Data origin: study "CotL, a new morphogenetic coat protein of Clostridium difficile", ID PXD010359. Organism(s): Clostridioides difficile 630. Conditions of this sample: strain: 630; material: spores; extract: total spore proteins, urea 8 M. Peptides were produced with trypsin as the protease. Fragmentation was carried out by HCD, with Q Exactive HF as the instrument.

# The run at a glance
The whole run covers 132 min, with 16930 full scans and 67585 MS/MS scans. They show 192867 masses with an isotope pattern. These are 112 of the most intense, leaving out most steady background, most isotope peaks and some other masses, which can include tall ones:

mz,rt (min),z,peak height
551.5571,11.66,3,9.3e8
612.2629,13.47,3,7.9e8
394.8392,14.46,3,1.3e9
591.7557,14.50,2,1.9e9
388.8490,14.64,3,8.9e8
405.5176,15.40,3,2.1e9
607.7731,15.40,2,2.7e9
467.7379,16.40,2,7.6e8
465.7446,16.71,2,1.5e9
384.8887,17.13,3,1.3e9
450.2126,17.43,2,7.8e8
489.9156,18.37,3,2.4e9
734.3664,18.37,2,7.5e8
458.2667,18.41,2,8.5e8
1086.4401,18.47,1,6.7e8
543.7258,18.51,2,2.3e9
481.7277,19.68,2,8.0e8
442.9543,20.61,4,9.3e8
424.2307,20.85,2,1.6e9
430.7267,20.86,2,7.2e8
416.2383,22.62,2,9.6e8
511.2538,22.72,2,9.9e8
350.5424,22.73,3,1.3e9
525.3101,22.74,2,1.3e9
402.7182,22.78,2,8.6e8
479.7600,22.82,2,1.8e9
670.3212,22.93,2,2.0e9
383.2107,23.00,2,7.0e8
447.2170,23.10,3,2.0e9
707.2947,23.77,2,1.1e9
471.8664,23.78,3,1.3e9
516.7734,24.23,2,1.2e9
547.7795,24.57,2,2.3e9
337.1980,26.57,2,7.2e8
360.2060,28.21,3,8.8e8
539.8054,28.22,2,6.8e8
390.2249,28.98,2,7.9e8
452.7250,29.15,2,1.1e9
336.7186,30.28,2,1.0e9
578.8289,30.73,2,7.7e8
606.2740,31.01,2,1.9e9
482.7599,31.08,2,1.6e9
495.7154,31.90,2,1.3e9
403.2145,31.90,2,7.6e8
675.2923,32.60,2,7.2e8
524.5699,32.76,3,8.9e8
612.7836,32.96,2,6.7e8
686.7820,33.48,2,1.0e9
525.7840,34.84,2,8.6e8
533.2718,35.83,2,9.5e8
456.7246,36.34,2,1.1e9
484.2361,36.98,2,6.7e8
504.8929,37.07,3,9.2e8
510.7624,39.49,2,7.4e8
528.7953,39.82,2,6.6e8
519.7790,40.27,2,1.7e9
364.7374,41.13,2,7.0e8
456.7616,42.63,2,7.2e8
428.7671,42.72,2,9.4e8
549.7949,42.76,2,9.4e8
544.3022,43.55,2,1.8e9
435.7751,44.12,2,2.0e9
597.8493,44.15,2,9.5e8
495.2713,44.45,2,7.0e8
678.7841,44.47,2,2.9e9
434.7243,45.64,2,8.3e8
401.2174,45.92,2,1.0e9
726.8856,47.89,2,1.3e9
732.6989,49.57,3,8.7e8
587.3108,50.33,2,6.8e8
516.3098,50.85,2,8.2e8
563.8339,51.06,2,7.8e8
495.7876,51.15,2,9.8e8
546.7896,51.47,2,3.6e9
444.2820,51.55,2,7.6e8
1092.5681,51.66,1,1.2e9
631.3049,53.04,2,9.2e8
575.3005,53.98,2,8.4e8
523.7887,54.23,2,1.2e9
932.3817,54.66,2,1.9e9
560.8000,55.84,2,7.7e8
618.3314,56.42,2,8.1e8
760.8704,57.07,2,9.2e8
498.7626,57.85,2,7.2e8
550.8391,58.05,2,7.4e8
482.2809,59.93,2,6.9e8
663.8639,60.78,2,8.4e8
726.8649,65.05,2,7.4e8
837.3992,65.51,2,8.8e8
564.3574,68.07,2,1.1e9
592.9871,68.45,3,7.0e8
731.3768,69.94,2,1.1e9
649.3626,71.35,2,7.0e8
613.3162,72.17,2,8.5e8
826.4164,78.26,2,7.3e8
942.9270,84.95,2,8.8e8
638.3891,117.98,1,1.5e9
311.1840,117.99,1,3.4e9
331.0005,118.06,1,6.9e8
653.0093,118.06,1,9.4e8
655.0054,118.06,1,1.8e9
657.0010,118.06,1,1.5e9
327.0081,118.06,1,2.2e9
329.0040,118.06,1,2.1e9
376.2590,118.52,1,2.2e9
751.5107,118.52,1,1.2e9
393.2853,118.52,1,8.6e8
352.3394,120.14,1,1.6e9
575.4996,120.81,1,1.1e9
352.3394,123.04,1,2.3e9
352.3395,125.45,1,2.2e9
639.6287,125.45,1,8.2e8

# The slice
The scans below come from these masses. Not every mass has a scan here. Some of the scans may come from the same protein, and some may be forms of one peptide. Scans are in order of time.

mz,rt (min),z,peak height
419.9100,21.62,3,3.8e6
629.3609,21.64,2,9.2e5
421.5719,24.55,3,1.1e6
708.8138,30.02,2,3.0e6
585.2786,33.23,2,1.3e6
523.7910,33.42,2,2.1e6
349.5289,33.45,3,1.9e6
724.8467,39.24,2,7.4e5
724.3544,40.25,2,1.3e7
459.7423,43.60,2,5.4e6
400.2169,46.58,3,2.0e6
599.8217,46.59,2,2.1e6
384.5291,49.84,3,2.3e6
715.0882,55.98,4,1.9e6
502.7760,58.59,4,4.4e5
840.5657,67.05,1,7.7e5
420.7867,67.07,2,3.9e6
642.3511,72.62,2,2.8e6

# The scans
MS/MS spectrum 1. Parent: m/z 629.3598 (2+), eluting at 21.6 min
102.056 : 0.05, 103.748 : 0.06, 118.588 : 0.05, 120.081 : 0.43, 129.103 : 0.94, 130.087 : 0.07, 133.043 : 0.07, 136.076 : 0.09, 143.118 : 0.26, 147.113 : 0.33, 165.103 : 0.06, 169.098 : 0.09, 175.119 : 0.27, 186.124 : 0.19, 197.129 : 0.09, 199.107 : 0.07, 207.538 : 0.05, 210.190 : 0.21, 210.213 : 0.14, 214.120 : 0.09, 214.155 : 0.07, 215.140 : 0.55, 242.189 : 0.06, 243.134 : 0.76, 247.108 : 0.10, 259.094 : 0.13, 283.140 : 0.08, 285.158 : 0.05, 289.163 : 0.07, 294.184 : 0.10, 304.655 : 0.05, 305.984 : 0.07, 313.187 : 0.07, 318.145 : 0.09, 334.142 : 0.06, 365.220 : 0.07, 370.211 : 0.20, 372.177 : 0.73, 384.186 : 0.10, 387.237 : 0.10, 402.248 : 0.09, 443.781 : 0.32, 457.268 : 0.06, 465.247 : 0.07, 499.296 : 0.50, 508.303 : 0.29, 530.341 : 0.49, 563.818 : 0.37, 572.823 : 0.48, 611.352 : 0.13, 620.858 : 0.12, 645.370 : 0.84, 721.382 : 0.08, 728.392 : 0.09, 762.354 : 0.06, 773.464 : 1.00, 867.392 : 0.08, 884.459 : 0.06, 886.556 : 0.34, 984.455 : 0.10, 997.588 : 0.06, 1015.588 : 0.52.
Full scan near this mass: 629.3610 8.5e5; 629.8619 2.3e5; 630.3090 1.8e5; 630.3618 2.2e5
Leading candidate: IEEIKDKINR (prob. 0.99)
Assigned peaks:
mz,ion
773.46,y6
645.37,y5
243.13,b2
372.18,b3
215.14,a2
1015.59,y8
499.30,y8-H2O++
530.34,y4
572.82,y9++
563.82,y9-H2O++
886.56,y7
443.78,y7++
508.30,y8++
175.12,y1
259.09,internal EE
620.86,precursor-NH3++
387.24,y6++
728.39,b6
402.25,y3
289.16,y2
997.59,y8-H2O
242.19,internal IK
102.06,E immonium

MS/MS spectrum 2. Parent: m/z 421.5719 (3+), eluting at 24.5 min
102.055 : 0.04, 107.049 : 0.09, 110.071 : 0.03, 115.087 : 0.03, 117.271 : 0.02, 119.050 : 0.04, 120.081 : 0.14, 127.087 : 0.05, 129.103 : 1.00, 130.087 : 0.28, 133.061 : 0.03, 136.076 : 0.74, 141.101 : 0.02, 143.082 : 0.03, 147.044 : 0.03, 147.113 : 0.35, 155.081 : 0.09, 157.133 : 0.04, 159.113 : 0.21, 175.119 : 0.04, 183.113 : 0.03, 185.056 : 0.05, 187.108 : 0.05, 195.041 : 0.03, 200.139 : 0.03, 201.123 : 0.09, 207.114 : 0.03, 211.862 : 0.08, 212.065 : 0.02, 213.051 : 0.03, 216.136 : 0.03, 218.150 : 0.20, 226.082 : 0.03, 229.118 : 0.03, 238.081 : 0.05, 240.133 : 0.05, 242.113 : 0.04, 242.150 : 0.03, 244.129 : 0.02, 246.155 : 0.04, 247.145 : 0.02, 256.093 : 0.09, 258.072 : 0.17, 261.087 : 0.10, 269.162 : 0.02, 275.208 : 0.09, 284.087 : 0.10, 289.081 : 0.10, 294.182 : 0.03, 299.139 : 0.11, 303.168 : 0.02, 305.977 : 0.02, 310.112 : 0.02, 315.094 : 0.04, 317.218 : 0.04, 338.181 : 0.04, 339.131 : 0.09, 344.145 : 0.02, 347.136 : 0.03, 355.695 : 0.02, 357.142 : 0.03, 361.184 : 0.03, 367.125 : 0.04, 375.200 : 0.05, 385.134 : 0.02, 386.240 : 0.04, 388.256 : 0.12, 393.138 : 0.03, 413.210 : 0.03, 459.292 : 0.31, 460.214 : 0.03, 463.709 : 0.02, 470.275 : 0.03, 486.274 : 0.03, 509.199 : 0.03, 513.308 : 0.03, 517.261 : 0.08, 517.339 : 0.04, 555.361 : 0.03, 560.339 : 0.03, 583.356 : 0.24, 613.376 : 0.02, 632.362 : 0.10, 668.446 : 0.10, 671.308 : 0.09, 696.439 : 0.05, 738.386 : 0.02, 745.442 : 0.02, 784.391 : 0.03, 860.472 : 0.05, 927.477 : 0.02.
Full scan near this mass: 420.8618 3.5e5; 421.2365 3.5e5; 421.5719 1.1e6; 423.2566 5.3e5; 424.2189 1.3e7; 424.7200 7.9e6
Leading candidate: SKSVDLDLEKK with an M+1 precursor (prob. 0.99)
Assigned peaks:
mz,ion
129.10,y1-H2O
147.11,y1
130.09,y1-NH3
632.36,y5
275.21,y2
517.26,b5
860.47,y7
517.34,y4
102.06,E immonium
386.24,y3-H2O
143.08,b3-H2O++
216.14,b2
303.17,b3
745.44,y6

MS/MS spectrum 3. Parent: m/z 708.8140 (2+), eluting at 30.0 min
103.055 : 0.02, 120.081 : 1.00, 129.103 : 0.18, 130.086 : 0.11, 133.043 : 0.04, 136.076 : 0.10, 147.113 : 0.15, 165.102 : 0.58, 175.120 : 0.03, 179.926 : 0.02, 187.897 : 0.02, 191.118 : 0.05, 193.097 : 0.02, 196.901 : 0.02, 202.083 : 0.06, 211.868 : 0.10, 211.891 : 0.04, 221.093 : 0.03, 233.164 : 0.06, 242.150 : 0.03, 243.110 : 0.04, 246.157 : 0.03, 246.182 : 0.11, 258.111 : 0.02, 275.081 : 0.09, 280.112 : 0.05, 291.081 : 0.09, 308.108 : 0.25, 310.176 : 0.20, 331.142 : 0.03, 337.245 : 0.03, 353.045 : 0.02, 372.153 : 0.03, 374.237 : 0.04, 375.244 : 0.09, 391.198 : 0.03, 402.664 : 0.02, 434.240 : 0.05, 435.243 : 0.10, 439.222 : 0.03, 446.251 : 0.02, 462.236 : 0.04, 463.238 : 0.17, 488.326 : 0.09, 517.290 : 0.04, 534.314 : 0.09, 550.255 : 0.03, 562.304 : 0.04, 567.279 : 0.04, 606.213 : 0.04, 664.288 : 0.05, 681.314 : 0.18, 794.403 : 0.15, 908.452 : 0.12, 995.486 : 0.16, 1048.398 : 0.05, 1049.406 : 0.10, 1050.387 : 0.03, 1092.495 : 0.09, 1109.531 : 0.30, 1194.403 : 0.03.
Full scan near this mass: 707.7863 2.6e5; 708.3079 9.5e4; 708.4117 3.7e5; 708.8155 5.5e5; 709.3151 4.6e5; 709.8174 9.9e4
Leading candidate: FC[Carbamidomethyl]NSNLNQEYK (prob. 0.99)
Assigned peaks:
mz,ion
120.08,F immonium
1109.53,y9
308.11,b2
310.18,y2
681.31,y5
129.10,y1-H2O
995.49,y8
794.40,y6
147.11,y1
908.45,y7
130.09,y1-NH3
136.08,Y immonium
275.08,internal C[Carbamidomethyl]N
1092.50,y9-NH3
202.08,internal NS
664.29,y5-NH3
280.11,a2
243.11,internal NQ
567.28,y4
133.04,C(cam) immonium
550.26,y4-NH3
372.15,internal NQE
439.22,y3
258.11,internal QE

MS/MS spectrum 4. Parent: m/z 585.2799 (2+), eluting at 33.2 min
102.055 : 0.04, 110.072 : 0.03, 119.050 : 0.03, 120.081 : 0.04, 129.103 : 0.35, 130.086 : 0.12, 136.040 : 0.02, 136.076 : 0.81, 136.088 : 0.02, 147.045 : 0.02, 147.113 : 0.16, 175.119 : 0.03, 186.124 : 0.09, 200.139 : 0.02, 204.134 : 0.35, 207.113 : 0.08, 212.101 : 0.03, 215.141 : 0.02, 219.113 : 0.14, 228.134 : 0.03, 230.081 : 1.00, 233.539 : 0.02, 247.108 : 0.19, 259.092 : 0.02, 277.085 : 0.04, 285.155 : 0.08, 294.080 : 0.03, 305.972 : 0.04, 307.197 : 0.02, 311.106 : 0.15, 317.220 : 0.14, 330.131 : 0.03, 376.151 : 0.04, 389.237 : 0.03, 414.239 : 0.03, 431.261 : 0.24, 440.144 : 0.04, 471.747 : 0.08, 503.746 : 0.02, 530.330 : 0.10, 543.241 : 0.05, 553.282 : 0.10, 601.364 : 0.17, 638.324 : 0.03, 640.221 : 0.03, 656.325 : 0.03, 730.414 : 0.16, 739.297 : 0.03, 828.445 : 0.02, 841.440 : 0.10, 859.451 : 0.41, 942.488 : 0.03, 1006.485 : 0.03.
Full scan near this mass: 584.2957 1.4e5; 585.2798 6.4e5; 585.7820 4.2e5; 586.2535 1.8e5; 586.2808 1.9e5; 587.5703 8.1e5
Leading candidate: YM[Oxidation]EEAVNIGK (prob. 0.99)
Assigned peaks:
mz,ion
136.08,Y immonium
859.45,y8
129.10,y1-H2O
204.13,y2
431.26,y4
247.11,b2-CH4SO
601.36,y6
730.41,y7
147.11,y1
311.11,b2
317.22,y3
130.09,y1-NH3
530.33,y5
553.28,precursor-CH4SO++
841.44,y8-H2O
186.12,y2-H2O
471.75,y9-CH4SO++
285.16,internal AVN
277.09,internal M[Oxidation]E
440.14,b3
376.15,b3-CH4SO
102.06,E immonium
330.13,internal EEA
414.24,y4-NH3
1006.49,y9
942.49,y9-CH4SO
640.22,b5
739.30,b6
228.13,internal NI
503.75,y9++
200.14,internal NI-CO
259.09,internal EE

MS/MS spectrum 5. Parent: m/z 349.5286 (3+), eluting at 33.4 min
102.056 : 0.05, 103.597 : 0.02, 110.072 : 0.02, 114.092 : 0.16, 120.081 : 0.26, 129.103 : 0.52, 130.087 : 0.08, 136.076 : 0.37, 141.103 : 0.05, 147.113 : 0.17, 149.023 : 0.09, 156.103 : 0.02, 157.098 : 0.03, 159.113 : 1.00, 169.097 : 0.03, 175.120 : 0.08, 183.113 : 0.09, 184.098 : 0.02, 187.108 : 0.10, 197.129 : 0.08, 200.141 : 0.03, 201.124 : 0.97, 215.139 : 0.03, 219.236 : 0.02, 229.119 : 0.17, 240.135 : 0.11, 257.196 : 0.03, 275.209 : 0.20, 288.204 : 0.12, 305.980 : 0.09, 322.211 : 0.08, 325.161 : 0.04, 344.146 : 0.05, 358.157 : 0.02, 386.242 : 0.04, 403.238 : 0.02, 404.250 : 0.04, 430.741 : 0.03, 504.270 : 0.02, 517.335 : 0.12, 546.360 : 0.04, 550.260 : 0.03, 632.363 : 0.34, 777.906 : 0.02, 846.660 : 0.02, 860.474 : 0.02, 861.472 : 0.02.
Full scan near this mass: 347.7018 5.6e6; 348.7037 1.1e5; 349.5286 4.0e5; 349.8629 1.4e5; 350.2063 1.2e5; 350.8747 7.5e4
Leading candidate: SVDLDLEKK (prob. 0.98)
Assigned peaks:
mz,ion
159.11,a2
129.10,y1-H2O
632.36,y5
275.21,y2
147.11,y1
517.34,y4
187.11,b2
130.09,y1-NH3
102.06,E immonium
344.15,internal DLD
386.24,y3-H2O
404.25,y3
169.10,b2-H2O
430.74,y7++
257.20,y2-H2O
861.47,y7 M+1
860.47,y7

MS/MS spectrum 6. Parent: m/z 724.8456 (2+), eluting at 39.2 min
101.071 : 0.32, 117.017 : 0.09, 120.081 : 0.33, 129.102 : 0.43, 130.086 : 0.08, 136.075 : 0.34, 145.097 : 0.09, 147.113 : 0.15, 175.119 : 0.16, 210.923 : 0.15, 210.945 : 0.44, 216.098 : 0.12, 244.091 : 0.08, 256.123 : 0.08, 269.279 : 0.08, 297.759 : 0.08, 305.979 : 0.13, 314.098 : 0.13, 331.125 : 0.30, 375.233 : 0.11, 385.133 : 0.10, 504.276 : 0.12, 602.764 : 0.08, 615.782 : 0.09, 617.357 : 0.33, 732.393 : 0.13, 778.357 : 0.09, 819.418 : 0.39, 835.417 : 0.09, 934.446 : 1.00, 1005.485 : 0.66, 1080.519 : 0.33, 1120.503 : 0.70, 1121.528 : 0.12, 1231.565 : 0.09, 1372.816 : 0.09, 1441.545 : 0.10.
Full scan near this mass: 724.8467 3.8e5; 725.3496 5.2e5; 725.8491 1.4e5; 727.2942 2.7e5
Leading candidate: LSQDAN[Deamidated]SDIESIR (prob. 0.99)
Assigned peaks:
mz,ion
934.45,y8
1120.50,y10
1005.49,y9
819.42,y7
617.36,y5
101.07,Q immonium
331.13,internal SQD
175.12,y1
732.39,y6
216.10,internal SQ
504.28,y4
375.23,y3
615.78,y11-H2O++
244.09,internal QD

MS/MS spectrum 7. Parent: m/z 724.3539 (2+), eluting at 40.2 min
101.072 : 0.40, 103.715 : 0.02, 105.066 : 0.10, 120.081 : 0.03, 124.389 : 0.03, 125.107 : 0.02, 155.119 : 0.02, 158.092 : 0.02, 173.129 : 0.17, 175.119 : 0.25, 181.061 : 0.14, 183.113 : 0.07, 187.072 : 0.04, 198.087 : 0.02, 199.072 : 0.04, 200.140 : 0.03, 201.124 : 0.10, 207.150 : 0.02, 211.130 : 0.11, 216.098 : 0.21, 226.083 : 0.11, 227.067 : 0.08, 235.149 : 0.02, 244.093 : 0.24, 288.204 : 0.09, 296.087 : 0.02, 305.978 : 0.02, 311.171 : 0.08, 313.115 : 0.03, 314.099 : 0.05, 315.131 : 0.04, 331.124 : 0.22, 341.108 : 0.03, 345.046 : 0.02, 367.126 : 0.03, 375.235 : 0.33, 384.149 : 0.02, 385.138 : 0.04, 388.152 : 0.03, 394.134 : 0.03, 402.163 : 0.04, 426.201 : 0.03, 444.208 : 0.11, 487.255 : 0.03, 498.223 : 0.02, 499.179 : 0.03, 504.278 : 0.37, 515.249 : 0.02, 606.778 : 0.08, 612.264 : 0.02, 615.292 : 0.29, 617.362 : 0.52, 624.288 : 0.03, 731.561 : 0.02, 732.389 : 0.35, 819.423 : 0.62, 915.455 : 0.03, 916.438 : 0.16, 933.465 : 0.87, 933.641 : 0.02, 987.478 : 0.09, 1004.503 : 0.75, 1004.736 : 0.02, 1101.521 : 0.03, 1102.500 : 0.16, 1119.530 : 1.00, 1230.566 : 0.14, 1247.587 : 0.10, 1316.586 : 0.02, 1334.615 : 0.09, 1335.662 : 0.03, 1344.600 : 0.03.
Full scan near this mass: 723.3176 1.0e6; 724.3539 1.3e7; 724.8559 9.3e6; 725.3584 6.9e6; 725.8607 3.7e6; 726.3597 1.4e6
Compared with scan 6, this peptide measures about 0.98 Da lighter. Recurring here: scan 6's y1, y3, y4, y5, y6 and y7. Moved by the same mass: scan 6's y8 to 933.47, y9 to 1004.50, y10 to 1119.53.
Leading candidate: LSQDANSDIESIR (prob. 0.99)
Assigned peaks:
mz,ion
1119.53,y10
933.47,y8
1004.50,y9
819.42,y7
617.36,y5
101.07,Q immonium
504.28,y4
732.39,y6
375.24,y3
615.29,y11-H2O++
175.12,y1
244.09,internal QD
331.12,internal SQD
216.10,internal SQ
173.13,a2
1102.50,y10-NH3
916.44,y8-NH3
1230.57,y11-NH3
444.21,b4
201.12,b2
1247.59,y11
1334.62,y12
288.20,y2
987.48,y9-NH3
311.17,b3-H2O
183.11,b2-H2O
315.13,internal QDA
402.16,internal SQDA
187.07,internal DA
487.26,y4-NH3
915.46,y8-H2O
313.12,internal SQD-H2O
1101.52,y10-H2O
426.20,b4-H2O
515.25,b5
158.09,y1-NH3
198.09,internal SQ-H2O
498.22,b5-NH3
612.26,b6-NH3

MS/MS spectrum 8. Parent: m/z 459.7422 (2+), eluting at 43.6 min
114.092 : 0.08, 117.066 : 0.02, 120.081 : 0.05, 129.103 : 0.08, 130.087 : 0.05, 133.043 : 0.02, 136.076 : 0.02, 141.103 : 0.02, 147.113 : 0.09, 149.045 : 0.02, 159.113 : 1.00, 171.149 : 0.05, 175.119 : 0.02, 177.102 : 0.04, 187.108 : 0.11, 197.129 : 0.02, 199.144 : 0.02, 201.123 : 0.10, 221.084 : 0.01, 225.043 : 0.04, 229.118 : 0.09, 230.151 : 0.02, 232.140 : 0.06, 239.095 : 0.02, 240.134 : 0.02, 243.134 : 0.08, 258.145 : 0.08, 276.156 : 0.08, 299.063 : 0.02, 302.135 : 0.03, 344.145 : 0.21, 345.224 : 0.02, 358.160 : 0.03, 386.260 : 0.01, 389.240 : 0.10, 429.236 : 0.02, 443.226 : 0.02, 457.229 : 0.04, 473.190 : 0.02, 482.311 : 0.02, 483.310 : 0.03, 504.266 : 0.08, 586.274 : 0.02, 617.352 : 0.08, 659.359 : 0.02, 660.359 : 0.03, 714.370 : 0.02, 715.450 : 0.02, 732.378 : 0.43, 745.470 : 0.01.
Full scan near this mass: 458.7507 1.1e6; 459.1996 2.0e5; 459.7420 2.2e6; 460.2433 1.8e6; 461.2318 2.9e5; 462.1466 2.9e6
Relative to scan 5, the neutral mass is about 128.09 Da lighter. Shared peaks include that scan's b2 and y1. Moved by the same mass: that scan's y3 to 276.16 (y2 here), y4 to 389.24 (y3 here), y5 to 504.27 (y4 here), y7 to 732.38 (y6 here).
Leading candidate: SVDLDLEK (prob. 0.95)
Assigned peaks:
mz,ion
159.11,a2
732.38,y6
344.15,internal DLD
187.11,b2
201.12,internal DL-CO
389.24,y3
229.12,internal DL
147.11,y1
276.16,y2
504.27,y4
258.15,y2-H2O
129.10,y1-H2O
617.35,y5
243.13,internal LE
130.09,y1-NH3
457.23,internal DLDL
302.14,b3
358.16,internal DLE
714.37,y6-H2O

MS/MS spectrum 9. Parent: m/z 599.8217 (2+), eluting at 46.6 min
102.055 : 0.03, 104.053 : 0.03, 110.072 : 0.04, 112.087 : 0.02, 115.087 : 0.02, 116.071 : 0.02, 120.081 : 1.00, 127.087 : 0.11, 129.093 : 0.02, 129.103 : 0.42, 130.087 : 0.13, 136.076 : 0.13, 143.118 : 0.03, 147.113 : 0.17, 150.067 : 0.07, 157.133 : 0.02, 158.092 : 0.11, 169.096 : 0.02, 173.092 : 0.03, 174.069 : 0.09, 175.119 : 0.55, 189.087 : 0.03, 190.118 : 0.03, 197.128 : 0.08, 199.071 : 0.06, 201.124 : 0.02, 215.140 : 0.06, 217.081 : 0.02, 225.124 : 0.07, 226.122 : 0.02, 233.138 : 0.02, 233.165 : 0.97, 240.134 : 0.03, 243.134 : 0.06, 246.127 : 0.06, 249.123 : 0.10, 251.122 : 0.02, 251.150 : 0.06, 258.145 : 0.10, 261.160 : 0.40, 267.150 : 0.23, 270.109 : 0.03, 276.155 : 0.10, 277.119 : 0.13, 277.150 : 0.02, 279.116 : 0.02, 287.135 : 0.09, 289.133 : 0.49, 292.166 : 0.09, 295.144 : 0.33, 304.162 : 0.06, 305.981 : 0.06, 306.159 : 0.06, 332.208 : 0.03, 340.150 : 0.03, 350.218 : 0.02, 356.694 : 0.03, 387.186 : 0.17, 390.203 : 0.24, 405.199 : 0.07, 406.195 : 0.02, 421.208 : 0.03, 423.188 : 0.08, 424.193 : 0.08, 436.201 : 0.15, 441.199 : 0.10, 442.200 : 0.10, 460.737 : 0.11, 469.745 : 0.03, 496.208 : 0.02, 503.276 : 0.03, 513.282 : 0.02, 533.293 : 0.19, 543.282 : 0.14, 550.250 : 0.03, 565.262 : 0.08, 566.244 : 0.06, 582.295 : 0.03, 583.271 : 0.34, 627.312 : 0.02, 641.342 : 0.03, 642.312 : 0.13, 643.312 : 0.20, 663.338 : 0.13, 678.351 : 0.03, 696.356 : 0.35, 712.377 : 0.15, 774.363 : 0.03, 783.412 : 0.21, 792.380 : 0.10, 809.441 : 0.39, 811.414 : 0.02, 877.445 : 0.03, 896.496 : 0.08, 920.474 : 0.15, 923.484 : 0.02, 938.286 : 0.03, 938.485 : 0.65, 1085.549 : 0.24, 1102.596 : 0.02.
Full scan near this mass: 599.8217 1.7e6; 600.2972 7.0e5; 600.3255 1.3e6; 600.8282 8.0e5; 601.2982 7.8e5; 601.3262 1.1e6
Leading candidate: LFELYKEEK (prob. 0.99)
Assigned peaks:
mz,ion
120.08,F immonium
233.17,a2
938.49,y7
129.10,y1-H2O
261.16,b2
809.44,y6
696.36,y5
1085.55,y8
390.20,b3
267.15,y4++
533.29,y4
387.19,y3-H2O
147.11,y1
920.47,y7-H2O
543.28,y8++
136.08,Y immonium
130.09,y1-NH3
277.12,internal FE
460.74,y7-H2O++
276.16,y2
249.12,internal FE-CO
258.15,y2-H2O
292.17,internal YK
405.20,y3
225.12,internal EL-H2O
215.14,internal EL-CO
243.13,internal EL
550.25,internal YKEE
421.21,internal YKE
678.35,y5-H2O
102.06,E immonium
469.75,y7++
406.20,internal ELY
923.48,b7

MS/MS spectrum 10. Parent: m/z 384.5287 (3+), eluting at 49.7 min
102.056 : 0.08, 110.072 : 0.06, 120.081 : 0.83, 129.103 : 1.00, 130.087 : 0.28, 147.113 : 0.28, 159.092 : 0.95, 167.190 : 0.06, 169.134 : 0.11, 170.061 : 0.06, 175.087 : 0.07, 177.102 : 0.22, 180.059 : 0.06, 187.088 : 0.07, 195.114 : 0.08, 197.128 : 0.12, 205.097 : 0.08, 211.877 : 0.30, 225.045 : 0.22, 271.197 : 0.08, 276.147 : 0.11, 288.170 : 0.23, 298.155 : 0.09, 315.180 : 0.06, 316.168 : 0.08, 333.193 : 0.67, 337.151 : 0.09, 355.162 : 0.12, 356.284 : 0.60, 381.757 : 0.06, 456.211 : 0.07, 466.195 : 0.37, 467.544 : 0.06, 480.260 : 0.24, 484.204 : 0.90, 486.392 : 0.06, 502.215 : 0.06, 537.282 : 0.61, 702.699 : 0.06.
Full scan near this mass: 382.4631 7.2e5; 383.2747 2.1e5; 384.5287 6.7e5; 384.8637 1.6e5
Leading candidate: EDKELGFWK (prob. 0.98)
Assigned peaks:
mz,ion
129.10,y1-H2O
159.09,W immonium
484.20,b4-H2O
120.08,F immonium
333.19,y2
537.28,y4
147.11,y1
130.09,y1-NH3
480.26,y3
177.10,internal GF-CO
355.16,b3-H2O
102.06,a1
205.10,internal GF
316.17,y2-NH3
187.09,b3++
315.18,y2-H2O
502.22,b4

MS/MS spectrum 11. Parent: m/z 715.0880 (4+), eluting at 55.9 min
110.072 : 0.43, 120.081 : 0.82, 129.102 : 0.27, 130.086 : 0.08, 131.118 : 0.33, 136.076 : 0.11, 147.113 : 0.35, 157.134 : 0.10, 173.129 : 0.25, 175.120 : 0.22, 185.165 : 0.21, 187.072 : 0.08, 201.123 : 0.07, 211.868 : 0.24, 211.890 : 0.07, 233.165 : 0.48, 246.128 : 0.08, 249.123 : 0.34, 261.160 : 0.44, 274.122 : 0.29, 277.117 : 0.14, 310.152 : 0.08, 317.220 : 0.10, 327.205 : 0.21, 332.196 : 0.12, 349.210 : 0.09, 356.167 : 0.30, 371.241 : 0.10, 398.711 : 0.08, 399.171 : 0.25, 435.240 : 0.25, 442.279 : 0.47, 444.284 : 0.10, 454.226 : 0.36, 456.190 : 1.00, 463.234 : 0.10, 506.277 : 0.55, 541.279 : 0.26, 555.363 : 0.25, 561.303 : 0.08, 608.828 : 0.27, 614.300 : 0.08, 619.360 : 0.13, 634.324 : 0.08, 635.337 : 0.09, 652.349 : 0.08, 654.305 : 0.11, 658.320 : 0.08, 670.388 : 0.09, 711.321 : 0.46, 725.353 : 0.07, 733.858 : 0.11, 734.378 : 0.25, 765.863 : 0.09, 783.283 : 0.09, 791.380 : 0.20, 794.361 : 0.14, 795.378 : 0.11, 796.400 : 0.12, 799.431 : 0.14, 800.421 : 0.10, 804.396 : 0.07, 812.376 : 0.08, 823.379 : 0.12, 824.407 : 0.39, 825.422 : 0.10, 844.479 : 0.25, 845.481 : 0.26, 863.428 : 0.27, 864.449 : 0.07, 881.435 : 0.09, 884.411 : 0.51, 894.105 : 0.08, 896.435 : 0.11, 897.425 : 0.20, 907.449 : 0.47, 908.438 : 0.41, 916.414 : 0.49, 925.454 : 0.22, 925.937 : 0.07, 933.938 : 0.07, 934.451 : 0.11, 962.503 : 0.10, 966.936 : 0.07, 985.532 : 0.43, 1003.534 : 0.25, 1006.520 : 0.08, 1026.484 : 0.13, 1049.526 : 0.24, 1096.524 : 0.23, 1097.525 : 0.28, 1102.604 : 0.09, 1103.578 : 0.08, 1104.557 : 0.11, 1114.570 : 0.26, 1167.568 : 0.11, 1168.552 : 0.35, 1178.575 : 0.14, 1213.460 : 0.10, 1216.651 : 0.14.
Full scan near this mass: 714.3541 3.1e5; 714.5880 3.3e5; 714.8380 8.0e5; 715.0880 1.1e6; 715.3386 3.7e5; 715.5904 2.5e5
Leading candidate: unidentified

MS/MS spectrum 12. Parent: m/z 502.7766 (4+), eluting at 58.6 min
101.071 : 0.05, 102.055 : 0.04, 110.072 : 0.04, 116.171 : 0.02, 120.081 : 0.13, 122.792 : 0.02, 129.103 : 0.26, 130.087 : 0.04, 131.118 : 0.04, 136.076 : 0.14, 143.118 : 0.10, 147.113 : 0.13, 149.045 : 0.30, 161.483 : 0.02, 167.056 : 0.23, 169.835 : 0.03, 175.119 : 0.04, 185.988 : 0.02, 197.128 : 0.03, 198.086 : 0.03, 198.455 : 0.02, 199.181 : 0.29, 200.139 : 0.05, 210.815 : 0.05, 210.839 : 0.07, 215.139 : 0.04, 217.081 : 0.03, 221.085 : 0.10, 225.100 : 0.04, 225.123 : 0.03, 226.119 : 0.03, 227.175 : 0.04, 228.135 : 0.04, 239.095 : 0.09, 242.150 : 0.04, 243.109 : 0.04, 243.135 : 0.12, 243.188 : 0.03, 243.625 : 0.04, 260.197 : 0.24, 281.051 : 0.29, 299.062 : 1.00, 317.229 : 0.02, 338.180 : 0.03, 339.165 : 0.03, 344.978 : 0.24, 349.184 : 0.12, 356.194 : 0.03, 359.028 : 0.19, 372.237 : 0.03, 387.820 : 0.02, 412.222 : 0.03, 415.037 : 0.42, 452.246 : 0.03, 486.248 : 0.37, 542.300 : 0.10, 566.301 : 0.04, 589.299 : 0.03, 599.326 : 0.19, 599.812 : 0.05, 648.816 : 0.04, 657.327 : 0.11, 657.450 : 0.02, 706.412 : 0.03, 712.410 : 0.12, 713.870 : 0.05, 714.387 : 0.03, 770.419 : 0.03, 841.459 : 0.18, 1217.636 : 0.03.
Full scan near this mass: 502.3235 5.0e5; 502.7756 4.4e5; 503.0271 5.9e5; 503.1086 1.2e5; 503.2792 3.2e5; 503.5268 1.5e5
Leading candidate: ILQNLLDN[Deamidated]NKEIIHSSR (prob. 0.95)
Assigned peaks:
mz,ion
486.25,y4
199.18,a2
599.33,y5
841.46,y7
349.18,y3
712.41,y6
657.33,y11++
542.30,y9++
101.07,Q immonium
599.81,y10++
713.87,y12++
175.12,y1
227.18,b2
648.82,y11-NH3++
102.06,E immonium
243.63,y4++
110.07,H immonium
338.18,internal IHS
356.19,internal LQN
770.42,y13++
452.25,b4-NH3
412.22,y7-H2O++

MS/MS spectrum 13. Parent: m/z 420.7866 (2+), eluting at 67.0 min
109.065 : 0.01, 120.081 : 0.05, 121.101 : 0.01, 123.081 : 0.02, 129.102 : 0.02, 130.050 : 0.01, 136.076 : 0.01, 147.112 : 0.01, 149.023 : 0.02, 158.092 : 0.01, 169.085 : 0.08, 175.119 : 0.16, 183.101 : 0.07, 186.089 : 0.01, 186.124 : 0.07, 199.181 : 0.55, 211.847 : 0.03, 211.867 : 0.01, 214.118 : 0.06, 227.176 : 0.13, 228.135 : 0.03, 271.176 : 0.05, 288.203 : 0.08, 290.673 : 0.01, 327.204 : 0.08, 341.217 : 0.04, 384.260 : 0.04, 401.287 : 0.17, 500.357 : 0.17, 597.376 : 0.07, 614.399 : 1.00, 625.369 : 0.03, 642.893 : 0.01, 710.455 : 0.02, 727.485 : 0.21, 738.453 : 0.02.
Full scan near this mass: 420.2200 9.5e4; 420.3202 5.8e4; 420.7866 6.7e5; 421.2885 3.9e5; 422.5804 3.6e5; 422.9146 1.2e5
Leading candidate: LLNVLIR (prob. 0.90)
Assigned peaks:
mz,ion
614.40,y5
199.18,a2
727.49,y6
401.29,y3
500.36,y4
175.12,y1
227.18,b2
327.20,internal LNV
288.20,y2
186.12,internal NV-CO
597.38,y5-NH3
214.12,internal NV
271.18,y2-NH3
341.22,b3
384.26,y3-NH3
228.14,internal LN
710.46,y6-NH3
158.09,y1-NH3

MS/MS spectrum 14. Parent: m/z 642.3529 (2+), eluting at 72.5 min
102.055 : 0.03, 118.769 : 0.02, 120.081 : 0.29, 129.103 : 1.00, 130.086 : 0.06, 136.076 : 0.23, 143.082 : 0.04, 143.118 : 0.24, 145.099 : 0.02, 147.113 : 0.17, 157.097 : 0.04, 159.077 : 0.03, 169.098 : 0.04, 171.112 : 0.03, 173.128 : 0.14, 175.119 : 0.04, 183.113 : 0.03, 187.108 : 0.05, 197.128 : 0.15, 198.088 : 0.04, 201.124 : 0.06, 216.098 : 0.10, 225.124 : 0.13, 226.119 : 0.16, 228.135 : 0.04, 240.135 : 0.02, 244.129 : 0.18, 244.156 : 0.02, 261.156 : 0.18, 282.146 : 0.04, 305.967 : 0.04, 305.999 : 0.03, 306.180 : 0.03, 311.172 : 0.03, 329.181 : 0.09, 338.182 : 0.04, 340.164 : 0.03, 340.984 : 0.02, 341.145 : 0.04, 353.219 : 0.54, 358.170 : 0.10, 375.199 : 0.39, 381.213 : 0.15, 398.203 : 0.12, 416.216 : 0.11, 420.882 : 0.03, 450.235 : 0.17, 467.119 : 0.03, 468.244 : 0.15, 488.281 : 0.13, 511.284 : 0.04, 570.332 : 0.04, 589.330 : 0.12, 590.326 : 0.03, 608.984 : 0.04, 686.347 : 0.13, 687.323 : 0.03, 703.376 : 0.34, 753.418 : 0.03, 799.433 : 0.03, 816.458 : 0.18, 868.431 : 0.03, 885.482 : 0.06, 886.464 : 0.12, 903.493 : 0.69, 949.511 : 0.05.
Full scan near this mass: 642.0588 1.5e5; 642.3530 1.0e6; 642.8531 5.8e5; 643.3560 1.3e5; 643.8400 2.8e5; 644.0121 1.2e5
Leading candidate: [Gln->pyro-Glu]-QIGVSLNTINNK (prob. 0.99)
Assigned peaks:
mz,ion
129.10,y1-H2O
903.49,y8
353.22,a4
375.20,y3
703.38,y6
143.12,internal IG-CO
261.16,y2
244.13,y2-NH3
816.46,y7
147.11,y1
450.24,b5-H2O
197.13,a2
468.24,b5
381.21,b4
173.13,internal SL-CO
225.12,b2
686.35,y6-NH3
488.28,y4
589.33,y5
886.46,y8-NH3
416.22,internal SLNT
216.10,internal NT
358.17,y3-NH3
329.18,internal LNT
201.12,internal SL
130.09,y1-NH3
885.48,y8-H2O
187.11,internal VS
198.09,internal NT-H2O
169.10,internal VS-H2O
282.15,b3
157.10,internal GV
228.14,internal LN
183.11,internal SL-H2O
799.43,y7-NH3
171.11,internal IG
311.17,internal LNT-H2O

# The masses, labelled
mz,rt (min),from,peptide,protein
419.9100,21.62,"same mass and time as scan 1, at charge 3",IEEIKDKINR,DUF6398 domain-containing protein (Q185D3)
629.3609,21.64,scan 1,IEEIKDKINR,DUF6398 domain-containing protein (Q185D3)
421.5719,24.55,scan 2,SKSVDLDLEKK with an M+1 precursor,DUF6398 domain-containing protein (Q185D3)
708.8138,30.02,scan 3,FC[Carbamidomethyl]NSNLNQEYK,DUF6398 domain-containing protein (Q185D3)
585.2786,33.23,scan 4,YM[Oxidation]EEAVNIGK,DUF6398 domain-containing protein (Q185D3)
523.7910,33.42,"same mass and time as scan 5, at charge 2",SVDLDLEKK,DUF6398 domain-containing protein (Q185D3)
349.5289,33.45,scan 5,SVDLDLEKK,DUF6398 domain-containing protein (Q185D3)
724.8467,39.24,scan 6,LSQDAN[Deamidated]SDIESIR,DUF6398 domain-containing protein (Q185D3)
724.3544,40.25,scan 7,LSQDANSDIESIR,DUF6398 domain-containing protein (Q185D3)
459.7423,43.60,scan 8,SVDLDLEK,DUF6398 domain-containing protein (Q185D3)
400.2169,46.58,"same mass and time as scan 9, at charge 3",LFELYKEEK,DUF6398 domain-containing protein (Q185D3)
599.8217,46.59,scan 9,LFELYKEEK,DUF6398 domain-containing protein (Q185D3)
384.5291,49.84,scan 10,EDKELGFWK,DUF6398 domain-containing protein (Q185D3)
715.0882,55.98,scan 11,unknown,-
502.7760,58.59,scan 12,ILQNLLDN[Deamidated]NKEIIHSSR,DUF6398 domain-containing protein (Q185D3)
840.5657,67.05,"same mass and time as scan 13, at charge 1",LLNVLIR,DUF6398 domain-containing protein (Q185D3)
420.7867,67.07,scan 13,LLNVLIR,DUF6398 domain-containing protein (Q185D3)
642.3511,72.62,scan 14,[Gln->pyro-Glu]-QIGVSLNTINNK,DUF6398 domain-containing protein (Q185D3)

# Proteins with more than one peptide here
- Scans 1, 2, 3, 4, 5, 6, 7, 8, 9, 10, 12, 13 and 14: 12 peptides of DUF6398 domain-containing protein (CD630_22580, Q185D3). These scans cover residues 5-25, 31-47, 82-93, 127-137, 147-169, 175-183, 232-238 and 248-256 of its 344 residues.